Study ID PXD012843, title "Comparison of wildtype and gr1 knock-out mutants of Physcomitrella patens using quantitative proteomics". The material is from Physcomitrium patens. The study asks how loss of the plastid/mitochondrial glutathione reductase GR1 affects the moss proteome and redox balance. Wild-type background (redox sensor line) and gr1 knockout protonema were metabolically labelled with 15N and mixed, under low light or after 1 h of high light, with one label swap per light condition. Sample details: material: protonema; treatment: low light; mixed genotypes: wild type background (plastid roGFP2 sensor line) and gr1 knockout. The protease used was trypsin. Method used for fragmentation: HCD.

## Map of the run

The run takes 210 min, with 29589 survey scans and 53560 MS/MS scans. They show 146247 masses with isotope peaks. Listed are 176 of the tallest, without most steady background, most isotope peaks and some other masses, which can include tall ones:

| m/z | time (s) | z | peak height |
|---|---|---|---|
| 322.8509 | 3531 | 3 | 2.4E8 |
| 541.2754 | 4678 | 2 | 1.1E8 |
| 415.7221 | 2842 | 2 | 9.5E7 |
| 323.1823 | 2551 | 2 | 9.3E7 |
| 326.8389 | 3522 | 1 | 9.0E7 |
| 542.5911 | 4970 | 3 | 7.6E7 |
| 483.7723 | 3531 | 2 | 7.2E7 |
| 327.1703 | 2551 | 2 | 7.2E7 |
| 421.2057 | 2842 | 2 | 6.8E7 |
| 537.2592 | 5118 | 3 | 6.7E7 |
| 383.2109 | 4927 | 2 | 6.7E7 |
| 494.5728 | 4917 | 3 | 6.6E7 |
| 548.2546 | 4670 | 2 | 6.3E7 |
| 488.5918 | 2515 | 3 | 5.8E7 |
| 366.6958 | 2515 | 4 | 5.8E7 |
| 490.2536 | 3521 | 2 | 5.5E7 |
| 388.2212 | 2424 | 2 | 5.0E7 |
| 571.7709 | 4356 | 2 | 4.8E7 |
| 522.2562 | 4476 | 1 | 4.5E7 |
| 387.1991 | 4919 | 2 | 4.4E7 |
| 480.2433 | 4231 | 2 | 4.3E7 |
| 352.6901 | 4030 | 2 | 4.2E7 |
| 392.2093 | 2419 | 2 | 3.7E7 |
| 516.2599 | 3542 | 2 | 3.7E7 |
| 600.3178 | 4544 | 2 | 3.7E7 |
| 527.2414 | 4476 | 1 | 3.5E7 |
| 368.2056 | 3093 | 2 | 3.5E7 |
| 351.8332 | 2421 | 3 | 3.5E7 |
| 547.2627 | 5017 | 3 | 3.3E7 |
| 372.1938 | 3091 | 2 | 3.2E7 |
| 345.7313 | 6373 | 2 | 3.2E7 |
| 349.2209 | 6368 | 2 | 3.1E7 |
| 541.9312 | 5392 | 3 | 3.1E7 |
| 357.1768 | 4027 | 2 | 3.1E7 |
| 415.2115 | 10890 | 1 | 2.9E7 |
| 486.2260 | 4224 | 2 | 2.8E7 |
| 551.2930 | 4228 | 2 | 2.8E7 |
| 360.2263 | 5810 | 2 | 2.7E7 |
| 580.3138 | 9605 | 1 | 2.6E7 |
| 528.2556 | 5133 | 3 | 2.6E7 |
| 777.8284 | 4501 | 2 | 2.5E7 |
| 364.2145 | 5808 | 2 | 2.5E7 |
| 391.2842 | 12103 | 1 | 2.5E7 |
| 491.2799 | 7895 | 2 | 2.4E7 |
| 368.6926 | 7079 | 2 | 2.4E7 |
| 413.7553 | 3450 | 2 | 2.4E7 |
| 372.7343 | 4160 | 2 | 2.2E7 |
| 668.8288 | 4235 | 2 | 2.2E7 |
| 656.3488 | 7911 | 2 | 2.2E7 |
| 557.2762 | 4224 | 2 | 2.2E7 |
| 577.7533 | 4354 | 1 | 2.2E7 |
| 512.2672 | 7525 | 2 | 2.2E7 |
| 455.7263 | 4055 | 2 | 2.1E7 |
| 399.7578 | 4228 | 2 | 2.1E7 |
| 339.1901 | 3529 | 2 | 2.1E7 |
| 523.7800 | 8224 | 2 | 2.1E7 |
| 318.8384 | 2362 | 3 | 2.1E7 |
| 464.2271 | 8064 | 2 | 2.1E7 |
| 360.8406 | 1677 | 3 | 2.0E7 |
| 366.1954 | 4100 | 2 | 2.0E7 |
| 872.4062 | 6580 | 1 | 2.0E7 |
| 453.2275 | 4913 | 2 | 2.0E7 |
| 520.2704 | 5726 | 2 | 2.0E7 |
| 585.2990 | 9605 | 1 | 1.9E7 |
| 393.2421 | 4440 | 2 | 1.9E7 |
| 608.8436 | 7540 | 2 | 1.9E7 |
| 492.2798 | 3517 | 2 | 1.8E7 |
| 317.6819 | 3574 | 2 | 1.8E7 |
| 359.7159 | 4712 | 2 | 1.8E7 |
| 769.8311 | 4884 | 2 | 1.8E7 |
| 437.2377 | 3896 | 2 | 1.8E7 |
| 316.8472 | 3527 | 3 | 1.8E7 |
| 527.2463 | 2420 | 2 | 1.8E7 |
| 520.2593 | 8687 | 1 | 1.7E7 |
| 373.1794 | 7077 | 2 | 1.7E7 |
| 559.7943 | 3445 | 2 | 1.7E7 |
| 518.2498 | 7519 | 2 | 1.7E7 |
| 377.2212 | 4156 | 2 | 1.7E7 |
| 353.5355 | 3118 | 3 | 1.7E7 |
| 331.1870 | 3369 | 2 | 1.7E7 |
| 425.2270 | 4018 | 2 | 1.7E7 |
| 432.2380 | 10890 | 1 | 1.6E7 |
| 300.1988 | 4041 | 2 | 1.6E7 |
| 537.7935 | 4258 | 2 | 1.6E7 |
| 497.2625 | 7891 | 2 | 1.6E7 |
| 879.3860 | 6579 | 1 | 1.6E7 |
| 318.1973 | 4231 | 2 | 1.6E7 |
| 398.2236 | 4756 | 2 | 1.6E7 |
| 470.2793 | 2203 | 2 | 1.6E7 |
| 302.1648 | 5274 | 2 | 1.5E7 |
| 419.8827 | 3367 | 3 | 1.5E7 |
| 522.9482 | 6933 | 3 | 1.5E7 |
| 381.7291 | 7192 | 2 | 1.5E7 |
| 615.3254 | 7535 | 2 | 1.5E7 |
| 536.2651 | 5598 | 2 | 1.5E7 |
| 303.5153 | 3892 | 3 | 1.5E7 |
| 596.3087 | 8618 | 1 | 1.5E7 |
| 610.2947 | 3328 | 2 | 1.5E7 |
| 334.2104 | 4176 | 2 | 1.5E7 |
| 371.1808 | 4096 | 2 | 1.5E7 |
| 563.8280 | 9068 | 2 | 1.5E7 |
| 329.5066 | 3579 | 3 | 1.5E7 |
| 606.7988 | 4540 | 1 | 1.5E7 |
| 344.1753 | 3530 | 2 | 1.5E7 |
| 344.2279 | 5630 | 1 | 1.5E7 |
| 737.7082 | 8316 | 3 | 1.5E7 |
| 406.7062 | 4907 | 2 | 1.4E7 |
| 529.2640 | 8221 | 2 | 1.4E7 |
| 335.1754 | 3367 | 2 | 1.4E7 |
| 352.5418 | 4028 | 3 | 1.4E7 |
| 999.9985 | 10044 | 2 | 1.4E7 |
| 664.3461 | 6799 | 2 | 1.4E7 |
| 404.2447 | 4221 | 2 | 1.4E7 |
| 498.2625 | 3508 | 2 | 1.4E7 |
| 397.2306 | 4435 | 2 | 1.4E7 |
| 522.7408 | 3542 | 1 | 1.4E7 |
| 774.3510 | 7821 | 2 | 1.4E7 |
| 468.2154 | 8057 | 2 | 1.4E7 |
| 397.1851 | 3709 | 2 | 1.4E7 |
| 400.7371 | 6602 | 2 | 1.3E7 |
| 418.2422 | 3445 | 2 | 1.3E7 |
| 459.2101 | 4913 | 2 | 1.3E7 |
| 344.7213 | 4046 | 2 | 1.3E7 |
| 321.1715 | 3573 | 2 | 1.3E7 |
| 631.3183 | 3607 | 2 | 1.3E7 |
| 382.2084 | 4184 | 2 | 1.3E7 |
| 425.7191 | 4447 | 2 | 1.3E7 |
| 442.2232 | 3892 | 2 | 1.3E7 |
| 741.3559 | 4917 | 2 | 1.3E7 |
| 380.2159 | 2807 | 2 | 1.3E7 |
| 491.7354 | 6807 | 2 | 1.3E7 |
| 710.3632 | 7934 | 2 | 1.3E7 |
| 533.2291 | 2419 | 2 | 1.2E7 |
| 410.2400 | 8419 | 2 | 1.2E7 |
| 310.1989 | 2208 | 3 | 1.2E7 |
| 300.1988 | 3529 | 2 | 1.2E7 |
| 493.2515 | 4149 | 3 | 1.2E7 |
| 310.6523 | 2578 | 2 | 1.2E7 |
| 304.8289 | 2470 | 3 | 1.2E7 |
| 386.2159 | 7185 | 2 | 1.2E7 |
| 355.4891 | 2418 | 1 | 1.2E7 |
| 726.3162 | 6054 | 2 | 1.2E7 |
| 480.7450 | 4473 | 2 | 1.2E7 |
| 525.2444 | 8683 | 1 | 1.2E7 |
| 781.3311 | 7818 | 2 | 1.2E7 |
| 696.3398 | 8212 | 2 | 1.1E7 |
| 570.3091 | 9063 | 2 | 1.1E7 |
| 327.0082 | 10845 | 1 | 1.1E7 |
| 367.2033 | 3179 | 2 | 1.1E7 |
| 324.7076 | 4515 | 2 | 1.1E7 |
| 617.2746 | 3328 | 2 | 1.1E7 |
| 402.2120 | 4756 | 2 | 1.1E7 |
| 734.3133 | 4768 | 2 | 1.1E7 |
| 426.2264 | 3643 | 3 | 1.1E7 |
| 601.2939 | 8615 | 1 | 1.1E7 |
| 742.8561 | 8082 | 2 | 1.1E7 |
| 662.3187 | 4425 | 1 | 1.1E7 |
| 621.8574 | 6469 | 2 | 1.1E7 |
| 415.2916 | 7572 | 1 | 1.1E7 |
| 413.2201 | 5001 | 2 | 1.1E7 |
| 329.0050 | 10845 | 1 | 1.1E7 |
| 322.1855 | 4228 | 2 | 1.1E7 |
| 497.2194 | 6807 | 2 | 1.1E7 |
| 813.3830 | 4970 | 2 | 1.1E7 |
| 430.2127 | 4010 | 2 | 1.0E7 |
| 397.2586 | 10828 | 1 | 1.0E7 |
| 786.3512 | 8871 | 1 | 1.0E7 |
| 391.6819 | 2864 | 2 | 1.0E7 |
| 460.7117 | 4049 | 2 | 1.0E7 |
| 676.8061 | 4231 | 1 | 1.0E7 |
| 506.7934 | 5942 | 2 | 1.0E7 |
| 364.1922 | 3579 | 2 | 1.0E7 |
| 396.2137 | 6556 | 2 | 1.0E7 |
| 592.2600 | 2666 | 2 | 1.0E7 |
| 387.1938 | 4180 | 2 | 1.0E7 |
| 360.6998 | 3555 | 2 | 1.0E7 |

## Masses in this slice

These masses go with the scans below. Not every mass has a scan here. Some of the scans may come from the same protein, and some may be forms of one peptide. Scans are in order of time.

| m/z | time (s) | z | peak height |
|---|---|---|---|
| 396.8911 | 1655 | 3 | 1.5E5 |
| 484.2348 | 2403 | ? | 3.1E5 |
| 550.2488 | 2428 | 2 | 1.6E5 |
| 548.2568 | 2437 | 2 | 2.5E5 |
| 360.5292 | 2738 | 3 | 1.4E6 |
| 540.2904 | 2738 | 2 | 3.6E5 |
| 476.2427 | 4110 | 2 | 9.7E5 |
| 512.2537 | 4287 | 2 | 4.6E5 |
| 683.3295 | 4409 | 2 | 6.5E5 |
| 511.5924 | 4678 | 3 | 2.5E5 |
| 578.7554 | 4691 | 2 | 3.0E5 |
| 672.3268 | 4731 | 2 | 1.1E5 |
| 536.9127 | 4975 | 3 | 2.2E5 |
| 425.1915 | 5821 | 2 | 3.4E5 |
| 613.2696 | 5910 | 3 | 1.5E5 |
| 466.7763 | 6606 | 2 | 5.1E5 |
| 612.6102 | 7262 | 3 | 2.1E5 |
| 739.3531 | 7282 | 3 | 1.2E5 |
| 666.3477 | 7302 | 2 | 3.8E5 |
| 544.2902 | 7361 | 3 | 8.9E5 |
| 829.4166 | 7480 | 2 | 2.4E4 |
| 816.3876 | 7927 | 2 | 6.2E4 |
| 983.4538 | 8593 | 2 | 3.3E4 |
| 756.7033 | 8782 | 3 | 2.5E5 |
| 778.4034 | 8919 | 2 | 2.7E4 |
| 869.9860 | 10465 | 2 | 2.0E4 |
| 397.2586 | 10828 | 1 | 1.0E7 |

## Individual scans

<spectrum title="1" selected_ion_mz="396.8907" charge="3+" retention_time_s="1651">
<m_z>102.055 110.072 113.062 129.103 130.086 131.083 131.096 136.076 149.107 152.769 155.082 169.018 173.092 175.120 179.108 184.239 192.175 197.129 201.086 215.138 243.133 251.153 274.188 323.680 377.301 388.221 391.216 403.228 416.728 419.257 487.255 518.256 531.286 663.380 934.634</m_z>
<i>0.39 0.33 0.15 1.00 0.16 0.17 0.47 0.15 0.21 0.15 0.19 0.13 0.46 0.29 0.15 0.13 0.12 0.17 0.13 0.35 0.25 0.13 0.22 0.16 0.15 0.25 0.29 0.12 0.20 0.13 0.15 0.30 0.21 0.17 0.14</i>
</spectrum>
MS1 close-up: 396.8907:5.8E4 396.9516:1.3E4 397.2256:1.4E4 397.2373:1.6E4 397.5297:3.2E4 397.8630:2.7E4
Matches:
#1 KVESVKDEVR, 99%
Peak assignments:
175.120  y1+
274.188  y2+
403.228  y3+
518.256  y4+
323.680  y5++
416.728  y7++
179.108  b3++
391.216  parent-NH3+++
102.055  imm E

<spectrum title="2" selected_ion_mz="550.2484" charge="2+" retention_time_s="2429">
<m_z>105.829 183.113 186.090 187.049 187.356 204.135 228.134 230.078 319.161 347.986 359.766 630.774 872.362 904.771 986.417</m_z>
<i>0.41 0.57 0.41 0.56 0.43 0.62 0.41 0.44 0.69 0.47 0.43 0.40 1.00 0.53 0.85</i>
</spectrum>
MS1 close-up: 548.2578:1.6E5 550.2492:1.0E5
Matches:
#1 LNDSTSYDGK, 90%
Peak assignments:
204.135  y2+
319.161  y3+
872.362  y8+
986.417  y9+
228.134  b2+
230.078  int ND

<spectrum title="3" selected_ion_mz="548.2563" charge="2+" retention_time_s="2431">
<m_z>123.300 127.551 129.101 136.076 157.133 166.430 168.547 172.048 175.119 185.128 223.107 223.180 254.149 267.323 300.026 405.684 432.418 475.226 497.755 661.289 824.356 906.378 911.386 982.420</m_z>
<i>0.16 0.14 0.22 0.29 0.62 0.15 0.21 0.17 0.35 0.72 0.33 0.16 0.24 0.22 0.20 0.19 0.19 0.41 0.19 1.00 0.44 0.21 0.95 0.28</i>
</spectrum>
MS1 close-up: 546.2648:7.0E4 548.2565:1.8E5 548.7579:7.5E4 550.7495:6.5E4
Matches:
#1 IASYGEGNER, 99%
Peak assignments:
175.119  y1+
475.226  y4+
661.289  y6+
824.356  y7+
911.386  y8+
982.420  y9+
185.128  b2+
254.149  b3-H2O+
157.133  a2+
136.076  imm Y

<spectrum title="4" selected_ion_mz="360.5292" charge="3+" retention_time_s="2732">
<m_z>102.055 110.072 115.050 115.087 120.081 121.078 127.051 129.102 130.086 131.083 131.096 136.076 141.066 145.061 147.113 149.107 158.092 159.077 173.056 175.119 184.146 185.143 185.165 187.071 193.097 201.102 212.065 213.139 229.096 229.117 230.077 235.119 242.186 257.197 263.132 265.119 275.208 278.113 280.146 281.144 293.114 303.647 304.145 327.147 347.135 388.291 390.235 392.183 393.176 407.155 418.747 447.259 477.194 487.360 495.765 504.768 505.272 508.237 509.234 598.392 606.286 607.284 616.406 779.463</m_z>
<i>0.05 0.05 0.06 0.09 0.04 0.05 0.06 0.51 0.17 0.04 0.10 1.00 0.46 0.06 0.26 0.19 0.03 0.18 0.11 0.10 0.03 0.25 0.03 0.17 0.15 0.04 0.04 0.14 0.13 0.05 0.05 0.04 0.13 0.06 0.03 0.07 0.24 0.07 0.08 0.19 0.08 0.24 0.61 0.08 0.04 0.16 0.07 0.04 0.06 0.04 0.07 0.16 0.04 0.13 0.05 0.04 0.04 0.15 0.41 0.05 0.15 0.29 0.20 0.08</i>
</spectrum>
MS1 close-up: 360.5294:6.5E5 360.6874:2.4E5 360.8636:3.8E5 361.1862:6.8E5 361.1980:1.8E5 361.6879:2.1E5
Matches:
#1 ADGGYEVIKK, 99%
Peak assignments:
147.113  y1+
275.208  y2+
388.291  y3+
487.360  y4+
616.406  y5+
779.463  y6+
390.235  y6++
418.747  y7++
447.259  y8++
504.768  y9++
187.071  b2+
129.102  y1-H2O+
130.086  y1-NH3+
257.197  y2-H2O+
598.392  y5-H2O+
495.765  y9-H2O++
159.077  a2+
230.077  int DGG
278.113  int GGY
392.183  int YEV
407.155  int GGYE
102.055  imm E
136.076  imm Y
505.272  y9++ M+1

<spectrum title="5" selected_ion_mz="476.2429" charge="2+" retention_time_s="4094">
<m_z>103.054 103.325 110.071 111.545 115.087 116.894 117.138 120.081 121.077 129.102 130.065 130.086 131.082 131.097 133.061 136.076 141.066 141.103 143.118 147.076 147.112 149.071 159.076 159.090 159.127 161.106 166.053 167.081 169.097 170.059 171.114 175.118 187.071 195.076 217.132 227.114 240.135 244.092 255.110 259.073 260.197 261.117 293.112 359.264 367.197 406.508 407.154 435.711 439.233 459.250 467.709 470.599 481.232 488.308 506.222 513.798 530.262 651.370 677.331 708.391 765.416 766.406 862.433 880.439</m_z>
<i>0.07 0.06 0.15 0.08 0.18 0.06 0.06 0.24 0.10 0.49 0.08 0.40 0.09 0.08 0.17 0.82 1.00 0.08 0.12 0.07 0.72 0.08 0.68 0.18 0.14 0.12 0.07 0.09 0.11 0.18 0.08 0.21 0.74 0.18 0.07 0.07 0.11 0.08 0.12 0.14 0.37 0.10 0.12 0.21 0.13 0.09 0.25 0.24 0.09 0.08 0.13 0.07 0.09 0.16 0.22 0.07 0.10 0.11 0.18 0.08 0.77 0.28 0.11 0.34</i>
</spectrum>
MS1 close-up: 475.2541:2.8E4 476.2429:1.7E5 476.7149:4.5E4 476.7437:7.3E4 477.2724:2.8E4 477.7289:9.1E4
Compared with scan 4, this peptide measures about 128.09 Da lighter. Recurring here: that scan's b2+ and y1+. Moved by the same mass: scan 4's y3+ to 260.197 (y2+ here), y4+ to 359.264 (y3+ here), y5+ to 488.308 (y4+ here), y6+ to 651.370 (y5+ here).
Matches:
#1 ADGGYEVIK, 99%
Peak assignments:
147.112  y1+
260.197  y2+
359.264  y3+
488.308  y4+
651.370  y5+
708.391  y6+
765.416  y7+
880.439  y8+
187.071  b2+
244.092  b3+
129.102  y1-H2O+
130.086  y1-NH3+
862.433  y8-H2O+
159.076  a2+
293.112  int YE
407.154  int GGYE
136.076  imm Y

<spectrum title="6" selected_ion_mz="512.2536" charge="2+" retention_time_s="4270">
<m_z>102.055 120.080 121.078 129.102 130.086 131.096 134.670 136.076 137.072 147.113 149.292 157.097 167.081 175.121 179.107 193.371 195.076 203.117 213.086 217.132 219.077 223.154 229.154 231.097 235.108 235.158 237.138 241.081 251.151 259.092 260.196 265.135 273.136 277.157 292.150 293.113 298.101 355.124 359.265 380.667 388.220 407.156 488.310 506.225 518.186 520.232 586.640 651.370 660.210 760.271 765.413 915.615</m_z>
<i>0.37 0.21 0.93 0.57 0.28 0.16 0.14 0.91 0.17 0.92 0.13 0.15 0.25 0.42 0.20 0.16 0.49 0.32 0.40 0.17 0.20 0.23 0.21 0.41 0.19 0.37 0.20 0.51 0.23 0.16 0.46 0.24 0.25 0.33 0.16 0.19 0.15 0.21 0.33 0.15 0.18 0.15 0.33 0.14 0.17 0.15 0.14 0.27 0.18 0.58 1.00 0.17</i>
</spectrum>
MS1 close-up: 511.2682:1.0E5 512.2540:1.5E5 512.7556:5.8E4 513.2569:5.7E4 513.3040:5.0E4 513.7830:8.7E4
Matches:
#1 EEGGYEVIK, 99%
Peak assignments:
147.113  y1+
260.196  y2+
359.265  y3+
488.310  y4+
651.370  y5+
765.413  y7+
259.092  b2+
129.102  y1-H2O+
130.086  y1-NH3+
241.081  b2-H2O+
298.101  b3-H2O+
355.124  b4-H2O+
518.186  b5-H2O+
102.055  a1+
231.097  a2+
293.113  int YE
407.156  int EGGY
136.076  imm Y

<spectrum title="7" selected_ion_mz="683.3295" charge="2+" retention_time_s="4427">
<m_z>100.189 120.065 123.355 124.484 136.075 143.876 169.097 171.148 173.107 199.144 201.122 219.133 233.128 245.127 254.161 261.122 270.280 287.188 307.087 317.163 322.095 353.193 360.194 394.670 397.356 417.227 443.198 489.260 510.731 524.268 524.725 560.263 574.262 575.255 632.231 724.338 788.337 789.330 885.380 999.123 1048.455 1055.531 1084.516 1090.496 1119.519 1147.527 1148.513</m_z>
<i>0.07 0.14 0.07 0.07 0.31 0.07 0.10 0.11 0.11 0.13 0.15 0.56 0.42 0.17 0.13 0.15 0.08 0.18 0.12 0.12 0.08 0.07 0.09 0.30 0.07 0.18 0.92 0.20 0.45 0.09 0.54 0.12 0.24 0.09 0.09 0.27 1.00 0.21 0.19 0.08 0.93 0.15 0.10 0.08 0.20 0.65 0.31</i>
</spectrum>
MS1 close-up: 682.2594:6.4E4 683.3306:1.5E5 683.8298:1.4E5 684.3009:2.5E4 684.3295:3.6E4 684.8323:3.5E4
Matches:
#1 RPASNM[+15.9949]DPYVVT, 99%
Peak assignments:
120.065  y1+
219.133  y2+
254.161  b2+
788.337  b7+
394.670  b7++
885.380  b8+
443.198  b8++
1048.455  b9+
524.725  b9++
1147.527  b10+
574.262  b10++
201.122  y2-H2O+
724.338  b7-CH4SO+
1119.519  a10+
169.097  int PA
171.148  int VV-CO
199.144  int VV
233.128  int PY-CO
261.122  int PY
360.194  int PYV
632.231  int PASNM[+15.9949]D
136.075  imm Y

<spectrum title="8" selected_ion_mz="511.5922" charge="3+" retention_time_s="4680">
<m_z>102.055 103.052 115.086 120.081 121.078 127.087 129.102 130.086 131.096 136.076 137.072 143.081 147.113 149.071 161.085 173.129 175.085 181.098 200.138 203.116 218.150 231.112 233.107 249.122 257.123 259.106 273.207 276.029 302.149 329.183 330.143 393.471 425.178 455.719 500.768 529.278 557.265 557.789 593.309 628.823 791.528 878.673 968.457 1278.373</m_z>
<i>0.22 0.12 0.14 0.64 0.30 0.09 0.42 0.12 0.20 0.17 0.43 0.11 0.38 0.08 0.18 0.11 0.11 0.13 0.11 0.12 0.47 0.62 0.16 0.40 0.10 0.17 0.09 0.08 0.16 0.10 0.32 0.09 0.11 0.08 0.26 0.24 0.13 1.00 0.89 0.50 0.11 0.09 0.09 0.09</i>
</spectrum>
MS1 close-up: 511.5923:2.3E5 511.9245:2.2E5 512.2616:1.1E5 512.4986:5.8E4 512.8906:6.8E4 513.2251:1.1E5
Matches:
#1 EFAAGGPAKDELEAK, 99%
Peak assignments:
147.113  y1+
218.150  y2+
500.768  y9++
529.278  y10++
557.789  y11++
593.309  y12++
628.823  y13++
129.102  y1-H2O+
130.086  y1-NH3+
200.138  y2-H2O+
329.183  y3-H2O+
259.106  b2-H2O+
330.143  b3-H2O+
102.055  a1+
249.122  a2+
115.086  int AA-CO
143.081  int AA
257.123  int AAGG
120.081  imm F

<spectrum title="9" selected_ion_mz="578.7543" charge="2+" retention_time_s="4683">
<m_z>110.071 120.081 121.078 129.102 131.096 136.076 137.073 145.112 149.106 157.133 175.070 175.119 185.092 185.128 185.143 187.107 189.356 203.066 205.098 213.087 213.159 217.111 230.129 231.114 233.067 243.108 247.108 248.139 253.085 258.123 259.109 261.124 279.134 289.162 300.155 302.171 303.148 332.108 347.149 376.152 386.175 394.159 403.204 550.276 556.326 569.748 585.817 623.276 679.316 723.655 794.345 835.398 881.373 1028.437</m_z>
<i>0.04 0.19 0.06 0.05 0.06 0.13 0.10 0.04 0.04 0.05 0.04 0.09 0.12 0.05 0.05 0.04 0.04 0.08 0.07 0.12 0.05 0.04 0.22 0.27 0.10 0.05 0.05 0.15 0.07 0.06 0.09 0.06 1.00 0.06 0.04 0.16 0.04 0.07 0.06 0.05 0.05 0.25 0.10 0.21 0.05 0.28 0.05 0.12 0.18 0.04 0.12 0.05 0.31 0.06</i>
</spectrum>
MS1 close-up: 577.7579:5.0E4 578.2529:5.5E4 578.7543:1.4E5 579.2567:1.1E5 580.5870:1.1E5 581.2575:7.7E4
Matches:
#1 QFSDEFNNR, 99%
Peak assignments:
175.119  y1+
289.162  y2+
403.204  y3+
550.276  y4+
679.316  y5+
794.345  y6+
881.373  y7+
1028.437  y8+
386.175  y3-NH3+
258.123  b2-H2O+
259.109  b2-NH3+
248.139  a2+
569.748  parent-H2O++
332.108  int SDE
120.081  imm F

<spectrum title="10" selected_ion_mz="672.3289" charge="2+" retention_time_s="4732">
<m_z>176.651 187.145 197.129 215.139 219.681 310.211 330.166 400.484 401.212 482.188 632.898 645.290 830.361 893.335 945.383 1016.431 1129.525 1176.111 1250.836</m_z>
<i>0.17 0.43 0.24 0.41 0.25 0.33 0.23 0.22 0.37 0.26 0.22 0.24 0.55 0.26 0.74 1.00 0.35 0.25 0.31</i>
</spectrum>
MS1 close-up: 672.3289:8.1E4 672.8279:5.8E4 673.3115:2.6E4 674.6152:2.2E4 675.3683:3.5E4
Matches:
#1 LTIADGQDEPER, 99%
Peak assignments:
401.212  y3+
645.290  y5+
830.361  y7+
945.383  y8+
1016.431  y9+
1129.525  y10+
215.139  b2+
197.129  b2-H2O+
310.211  b3-H2O+
187.145  a2+

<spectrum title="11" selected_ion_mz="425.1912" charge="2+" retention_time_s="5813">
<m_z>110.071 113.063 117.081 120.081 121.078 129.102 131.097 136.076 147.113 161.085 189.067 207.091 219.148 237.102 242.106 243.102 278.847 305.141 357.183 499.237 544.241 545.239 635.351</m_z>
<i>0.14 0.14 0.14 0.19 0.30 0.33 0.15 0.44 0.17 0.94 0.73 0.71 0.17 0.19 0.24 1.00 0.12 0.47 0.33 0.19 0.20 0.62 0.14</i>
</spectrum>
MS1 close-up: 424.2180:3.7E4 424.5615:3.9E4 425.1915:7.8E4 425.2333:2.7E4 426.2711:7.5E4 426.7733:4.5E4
Matches: no peptide assigned

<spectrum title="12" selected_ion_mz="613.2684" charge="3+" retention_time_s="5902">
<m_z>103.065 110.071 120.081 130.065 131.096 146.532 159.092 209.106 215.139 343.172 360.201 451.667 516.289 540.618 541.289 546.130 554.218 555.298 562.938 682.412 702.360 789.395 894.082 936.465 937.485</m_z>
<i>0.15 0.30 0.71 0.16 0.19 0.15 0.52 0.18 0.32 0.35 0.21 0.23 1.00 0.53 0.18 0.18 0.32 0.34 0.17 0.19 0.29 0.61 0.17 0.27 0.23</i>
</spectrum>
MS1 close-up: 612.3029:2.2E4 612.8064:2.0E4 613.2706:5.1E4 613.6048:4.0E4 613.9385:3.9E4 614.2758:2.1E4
Matches:
#1 HETADM[+15.9949]NSFSWGVANR, 90%
Peak assignments:
360.201  y3+
516.289  y5+
702.360  y6+
789.395  y7+
936.465  y8+
554.218  b5+
451.667  b8++
343.172  y3-NH3+
110.071  imm H
120.081  imm F
159.092  imm W

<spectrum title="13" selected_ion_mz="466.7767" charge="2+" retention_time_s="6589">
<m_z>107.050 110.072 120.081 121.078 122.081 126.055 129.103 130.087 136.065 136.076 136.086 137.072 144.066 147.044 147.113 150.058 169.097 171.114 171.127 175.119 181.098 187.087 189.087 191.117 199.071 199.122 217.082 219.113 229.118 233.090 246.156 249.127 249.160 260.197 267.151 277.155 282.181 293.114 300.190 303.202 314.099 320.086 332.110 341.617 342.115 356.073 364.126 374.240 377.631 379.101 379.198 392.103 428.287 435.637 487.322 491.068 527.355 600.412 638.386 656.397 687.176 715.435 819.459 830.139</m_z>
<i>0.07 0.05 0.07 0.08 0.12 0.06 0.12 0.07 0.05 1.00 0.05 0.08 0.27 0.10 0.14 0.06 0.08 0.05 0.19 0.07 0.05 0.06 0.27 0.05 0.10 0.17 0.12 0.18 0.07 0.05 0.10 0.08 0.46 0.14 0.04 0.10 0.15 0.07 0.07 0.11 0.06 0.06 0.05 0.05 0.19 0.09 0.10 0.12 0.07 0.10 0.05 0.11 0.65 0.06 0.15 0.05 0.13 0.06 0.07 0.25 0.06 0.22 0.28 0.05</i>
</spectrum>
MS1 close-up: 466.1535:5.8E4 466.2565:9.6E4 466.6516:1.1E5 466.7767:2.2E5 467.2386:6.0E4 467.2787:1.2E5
Matches:
#1 IYEVPALK, 99%
Peak assignments:
147.113  y1+
260.197  y2+
428.287  y4+
527.355  y5+
656.397  y6+
819.459  y7+
277.155  b2+
129.103  y1-H2O+
130.087  y1-NH3+
638.386  y6-H2O+
249.160  a2+
282.181  int PAL
136.076  imm Y

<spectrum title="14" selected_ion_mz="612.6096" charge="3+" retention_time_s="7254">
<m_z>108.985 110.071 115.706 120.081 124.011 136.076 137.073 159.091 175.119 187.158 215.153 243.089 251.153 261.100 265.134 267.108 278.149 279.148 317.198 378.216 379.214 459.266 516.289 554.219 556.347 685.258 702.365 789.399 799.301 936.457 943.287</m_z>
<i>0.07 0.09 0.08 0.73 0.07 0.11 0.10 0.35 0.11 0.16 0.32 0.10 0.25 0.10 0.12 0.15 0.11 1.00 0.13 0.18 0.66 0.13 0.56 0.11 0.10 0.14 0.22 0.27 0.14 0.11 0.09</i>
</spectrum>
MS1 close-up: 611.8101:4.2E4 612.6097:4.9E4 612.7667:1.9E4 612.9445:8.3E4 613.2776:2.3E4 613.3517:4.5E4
Matches:
#1 HETADMNTFSWGVANR, 99%
Peak assignments:
175.119  y1+
459.266  y4+
516.289  y5+
702.365  y6+
789.399  y7+
936.457  y8+
267.108  b2+
554.219  b5+
685.258  b6+
799.301  b7+
110.071  imm H
120.081  imm F
159.091  imm W

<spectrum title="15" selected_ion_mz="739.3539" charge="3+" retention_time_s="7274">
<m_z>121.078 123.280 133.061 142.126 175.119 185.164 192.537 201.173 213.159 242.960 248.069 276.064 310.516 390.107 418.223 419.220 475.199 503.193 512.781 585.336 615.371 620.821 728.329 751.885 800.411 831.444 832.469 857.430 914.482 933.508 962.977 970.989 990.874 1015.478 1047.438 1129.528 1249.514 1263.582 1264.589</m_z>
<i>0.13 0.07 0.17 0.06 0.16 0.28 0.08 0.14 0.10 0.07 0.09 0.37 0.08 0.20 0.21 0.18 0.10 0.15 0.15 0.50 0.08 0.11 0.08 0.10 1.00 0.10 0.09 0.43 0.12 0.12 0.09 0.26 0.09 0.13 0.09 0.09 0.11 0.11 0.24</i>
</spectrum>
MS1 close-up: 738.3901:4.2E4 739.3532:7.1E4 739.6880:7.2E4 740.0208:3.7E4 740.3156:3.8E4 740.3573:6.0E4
Matches:
#1 DC[+57.0215]NLNPYVSEPARDPELAR, 99%
Peak assignments:
175.119  y1+
585.336  y5+
512.781  y9++
620.821  y11++
751.885  y13++
800.411  y14++
857.430  y15++
970.989  y17++
276.064  b2+
390.107  b3+
503.193  b4+
248.069  a2+
475.199  a4+

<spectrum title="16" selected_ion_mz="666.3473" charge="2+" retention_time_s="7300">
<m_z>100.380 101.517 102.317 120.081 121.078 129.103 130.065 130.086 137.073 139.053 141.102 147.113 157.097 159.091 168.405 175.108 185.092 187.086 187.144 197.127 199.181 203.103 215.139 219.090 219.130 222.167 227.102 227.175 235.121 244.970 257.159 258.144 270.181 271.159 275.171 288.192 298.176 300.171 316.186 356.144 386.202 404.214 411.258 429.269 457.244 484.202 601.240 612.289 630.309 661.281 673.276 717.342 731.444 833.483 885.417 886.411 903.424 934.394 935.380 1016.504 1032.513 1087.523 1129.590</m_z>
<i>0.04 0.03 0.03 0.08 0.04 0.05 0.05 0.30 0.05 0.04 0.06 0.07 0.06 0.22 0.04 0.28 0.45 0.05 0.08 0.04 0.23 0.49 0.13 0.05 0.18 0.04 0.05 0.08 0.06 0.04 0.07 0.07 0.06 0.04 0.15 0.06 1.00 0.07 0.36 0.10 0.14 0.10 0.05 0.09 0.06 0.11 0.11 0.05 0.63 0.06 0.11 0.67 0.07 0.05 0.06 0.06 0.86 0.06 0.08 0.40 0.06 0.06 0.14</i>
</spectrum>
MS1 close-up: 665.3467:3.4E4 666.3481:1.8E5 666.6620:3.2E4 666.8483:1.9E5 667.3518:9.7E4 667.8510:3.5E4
Matches:
#1 TTILWSPEEQK, 99%
Peak assignments:
147.113  y1+
275.171  y2+
404.214  y3+
630.309  y5+
717.342  y6+
903.424  y7+
1016.504  y8+
1129.590  y9+
203.103  b2+
316.186  b3+
429.269  b4+
129.103  y1-H2O+
130.086  y1-NH3+
257.159  y2-H2O+
258.144  y2-NH3+
386.202  y3-H2O+
885.417  y7-H2O+
185.092  b2-H2O+
298.176  b3-H2O+
411.258  b4-H2O+
175.108  a2+
288.192  a3+
187.144  int TI-CO
197.127  int TI-H2O
199.181  int IL-CO
215.139  int TI
227.102  int PE
227.175  int IL
300.171  int LW
356.144  int PEE
484.202  int PEEQ
159.091  imm W

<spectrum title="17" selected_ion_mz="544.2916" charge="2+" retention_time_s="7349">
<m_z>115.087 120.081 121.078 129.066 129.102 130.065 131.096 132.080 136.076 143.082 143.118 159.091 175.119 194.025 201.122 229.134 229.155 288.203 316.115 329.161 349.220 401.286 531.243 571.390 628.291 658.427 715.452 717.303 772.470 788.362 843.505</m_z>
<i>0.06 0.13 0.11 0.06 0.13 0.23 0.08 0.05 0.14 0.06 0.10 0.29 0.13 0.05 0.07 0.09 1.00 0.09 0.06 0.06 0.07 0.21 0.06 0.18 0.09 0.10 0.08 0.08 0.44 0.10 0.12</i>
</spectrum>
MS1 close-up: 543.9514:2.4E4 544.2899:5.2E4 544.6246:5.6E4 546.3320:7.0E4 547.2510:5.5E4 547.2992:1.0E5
Matches:
#1 DEAEKNLLR, 85%
#2 another sequence or form, 15%
Peak assignments:
175.119  y1+
288.203  y2+
401.286  y3+
772.470  y6+
843.505  y7+
316.115  b3+
Looks chimeric with: SKDEAWAAGGSGILLR (3+, m/z 544.29): b5+ 531.243, y5+ 571.390, y6+ 658.427, b7+ 788.362

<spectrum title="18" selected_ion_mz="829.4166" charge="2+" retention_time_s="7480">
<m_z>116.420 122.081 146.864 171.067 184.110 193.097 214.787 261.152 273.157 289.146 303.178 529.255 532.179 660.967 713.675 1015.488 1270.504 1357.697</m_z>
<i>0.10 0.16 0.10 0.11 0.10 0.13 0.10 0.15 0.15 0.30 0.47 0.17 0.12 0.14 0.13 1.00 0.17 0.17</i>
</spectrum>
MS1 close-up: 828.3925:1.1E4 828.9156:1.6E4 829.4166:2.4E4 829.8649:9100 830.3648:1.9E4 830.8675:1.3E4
Matches:
#1 GSGVLDLPAQSDVDQR selected as M+1, 60%
#2 another sequence or form, 40%
Peak assignments:
303.178  y2+
1015.488  y9+
529.255  b6+

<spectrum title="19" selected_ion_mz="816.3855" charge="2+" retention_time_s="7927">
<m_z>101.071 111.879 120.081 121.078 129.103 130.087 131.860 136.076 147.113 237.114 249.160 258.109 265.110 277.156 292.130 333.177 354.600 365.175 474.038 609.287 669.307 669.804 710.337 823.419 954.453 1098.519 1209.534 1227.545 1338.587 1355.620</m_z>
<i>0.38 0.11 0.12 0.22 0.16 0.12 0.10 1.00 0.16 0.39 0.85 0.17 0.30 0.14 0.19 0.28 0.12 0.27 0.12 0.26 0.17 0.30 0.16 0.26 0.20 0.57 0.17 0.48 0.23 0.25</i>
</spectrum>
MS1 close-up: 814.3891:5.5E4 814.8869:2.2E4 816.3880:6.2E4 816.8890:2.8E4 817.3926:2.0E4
Matches:
#1 LYQEGSMLTFEGEK, 99%
Peak assignments:
147.113  y1+
333.177  y3+
609.287  y5+
710.337  y6+
823.419  y7+
954.453  y8+
1098.519  y10+
1227.545  y11+
1355.620  y12+
277.156  b2+
129.103  y1-H2O+
130.087  y1-NH3+
1209.534  y11-H2O+
669.307  y12-H2O++
669.804  y12-NH3++
1338.587  b12-H2O+
249.160  a2+
258.109  int QE
292.130  int YQ
101.071  imm Q
120.081  imm F
136.076  imm Y

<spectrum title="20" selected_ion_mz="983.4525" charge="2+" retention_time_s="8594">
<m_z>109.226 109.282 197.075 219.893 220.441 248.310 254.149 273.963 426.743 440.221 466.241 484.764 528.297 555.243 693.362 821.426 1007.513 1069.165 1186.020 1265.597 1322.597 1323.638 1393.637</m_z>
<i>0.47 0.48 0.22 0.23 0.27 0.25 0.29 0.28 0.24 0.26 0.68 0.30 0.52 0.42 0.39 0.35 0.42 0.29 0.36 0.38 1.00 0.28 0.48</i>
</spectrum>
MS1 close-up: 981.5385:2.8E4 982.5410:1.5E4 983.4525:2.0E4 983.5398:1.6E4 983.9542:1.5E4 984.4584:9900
Matches:
#1 ATVDDAAGEEWQGAVGSFR, 90%
Peak assignments:
466.241  y4+
693.362  y7+
821.426  y8+
1007.513  y9+
1265.597  y11+
1322.597  y12+
1393.637  y13+
254.149  b3-H2O+
555.243  b6-H2O+

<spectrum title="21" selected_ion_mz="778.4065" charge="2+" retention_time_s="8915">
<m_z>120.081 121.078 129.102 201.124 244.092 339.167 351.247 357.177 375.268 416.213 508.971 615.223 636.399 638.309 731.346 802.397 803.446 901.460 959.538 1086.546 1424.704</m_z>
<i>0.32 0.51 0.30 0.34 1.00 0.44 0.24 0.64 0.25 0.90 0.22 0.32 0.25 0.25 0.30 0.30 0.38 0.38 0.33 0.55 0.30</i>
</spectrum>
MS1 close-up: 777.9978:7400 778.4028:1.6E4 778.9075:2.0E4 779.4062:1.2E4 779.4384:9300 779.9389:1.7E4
Matches:
#1 ENLLNAVADVTPDGK, 99%
Peak assignments:
416.213  y4+
731.346  y7+
802.397  y8+
901.460  y9+
1086.546  y11+
244.092  b2+
357.177  b3+
129.102  y1-H2O+
339.167  b3-H2O+
638.309  b6-NH3+
201.124  int VT

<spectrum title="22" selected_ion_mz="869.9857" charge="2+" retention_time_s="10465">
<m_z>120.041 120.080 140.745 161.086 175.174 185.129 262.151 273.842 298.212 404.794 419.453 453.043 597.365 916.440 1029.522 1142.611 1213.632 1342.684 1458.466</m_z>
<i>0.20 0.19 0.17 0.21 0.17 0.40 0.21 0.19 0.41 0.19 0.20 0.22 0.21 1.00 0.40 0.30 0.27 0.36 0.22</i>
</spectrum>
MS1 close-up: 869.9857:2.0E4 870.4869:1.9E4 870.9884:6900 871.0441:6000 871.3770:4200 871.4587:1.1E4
Matches:
#1 LALVEAILPEEALDSR, 99%
Peak assignments:
262.151  y2+
916.440  y8+
1029.522  y9+
1142.611  y10+
1213.632  y11+
1342.684  y12+
185.129  b2+
298.212  b3+
597.365  b6+

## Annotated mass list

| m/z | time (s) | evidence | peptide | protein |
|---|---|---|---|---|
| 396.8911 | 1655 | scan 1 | KVESVKDEVR | phenylalanine--tRNA ligase (A9TXE7) |
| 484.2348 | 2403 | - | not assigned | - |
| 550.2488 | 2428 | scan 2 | LNDSTSYDGK | Uncharacterized protein (A0A7I4DEZ7) |
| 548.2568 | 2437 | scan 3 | IASYGEGNER | Glutamine synthetase (A9RP01) |
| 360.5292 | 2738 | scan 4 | ADGGYEVIKK | a variant or close relative of Glutamine synthetase (A9RP01) |
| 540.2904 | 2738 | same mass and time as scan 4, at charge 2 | ADGGYEVIKK | a variant or close relative of Glutamine synthetase (A9RP01) |
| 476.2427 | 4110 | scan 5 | ADGGYEVIK | a variant or close relative of Glutamine synthetase (A9RP01) |
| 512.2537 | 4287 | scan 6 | EEGGYEVIK | Glutamine synthetase (A9RP01) |
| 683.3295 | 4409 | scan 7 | RPASNM[+15.9949]DPYVVT | Glutamine synthetase (A9RP01) |
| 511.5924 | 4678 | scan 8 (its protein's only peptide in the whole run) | EFAAGGPAKDELEAK | Activator of Hsp90 ATPase AHSA1-like N-terminal domain-containing protein (A9SH81) (rests on one peptide) |
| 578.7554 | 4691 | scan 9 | QFSDEFNNR | Uncharacterized protein (A0A7I4DEZ7) |
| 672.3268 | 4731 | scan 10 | LTIADGQDEPER | Uncharacterized protein (A0A2K1IRC2) |
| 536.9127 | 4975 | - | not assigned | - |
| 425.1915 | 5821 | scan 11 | not assigned | - |
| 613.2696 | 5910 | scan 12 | HETADM[+15.9949]NSFSWGVANR | a variant or close relative of Glutamine synthetase (A9RP01) |
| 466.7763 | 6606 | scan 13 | IYEVPALK | Large ribosomal subunit protein uL15/eL18 domain-containing protein (A9S3J2) |
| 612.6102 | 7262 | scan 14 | HETADMNTFSWGVANR | Glutamine synthetase (A9RP01) |
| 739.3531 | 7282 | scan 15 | DC[+57.0215]NLNPYVSEPARDPELAR | Uncharacterized protein (A0A7I4DEZ7) |
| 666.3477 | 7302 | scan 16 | TTILWSPEEQK | Glutamine synthetase (A9RP01) |
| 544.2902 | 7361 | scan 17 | DEAEKNLLR | phenylalanine--tRNA ligase (A9TXE7) |
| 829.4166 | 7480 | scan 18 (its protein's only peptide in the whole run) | GSGVLDLPAQSDVDQR selected as M+1 (uncertain) | Uncharacterized protein (A0A2K1IDA2), if the peptide is right (rests on one peptide) |
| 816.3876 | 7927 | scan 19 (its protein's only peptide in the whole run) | LYQEGSMLTFEGEK | NTF2-related export protein (A0A7I4D1G9) (rests on one peptide) |
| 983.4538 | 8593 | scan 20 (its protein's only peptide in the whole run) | ATVDDAAGEEWQGAVGSFR | FAD-binding FR-type domain-containing protein (A0A2K1IUL2) (rests on one peptide) |
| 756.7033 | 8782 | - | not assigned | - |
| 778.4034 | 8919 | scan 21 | ENLLNAVADVTPDGK | Acyl-coenzyme A oxidase (A9RZ70) |
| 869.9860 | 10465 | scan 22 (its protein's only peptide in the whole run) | LALVEAILPEEALDSR | MOSC domain-containing protein (A0A2K1IU42) (rests on one peptide) |
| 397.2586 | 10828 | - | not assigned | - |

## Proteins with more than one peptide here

- Scans 1 and 17: 2 peptides of phenylalanine--tRNA ligase (LOC112276212, A9TXE7). These scans cover residues 124-133 and 311-319 of its 491 residues.
- Scans 2, 9 and 15: 3 peptides of Uncharacterized protein (LOC112279263, A0A7I4DEZ7). These scans cover residues 116-124, 205-214 and 305-323 of its 336 residues.
- Scans 3, 4, 5, 6, 7, 12, 14 and 16: 8 peptides of Glutamine synthetase (LOC112295368, A9RP01) or of its close relatives.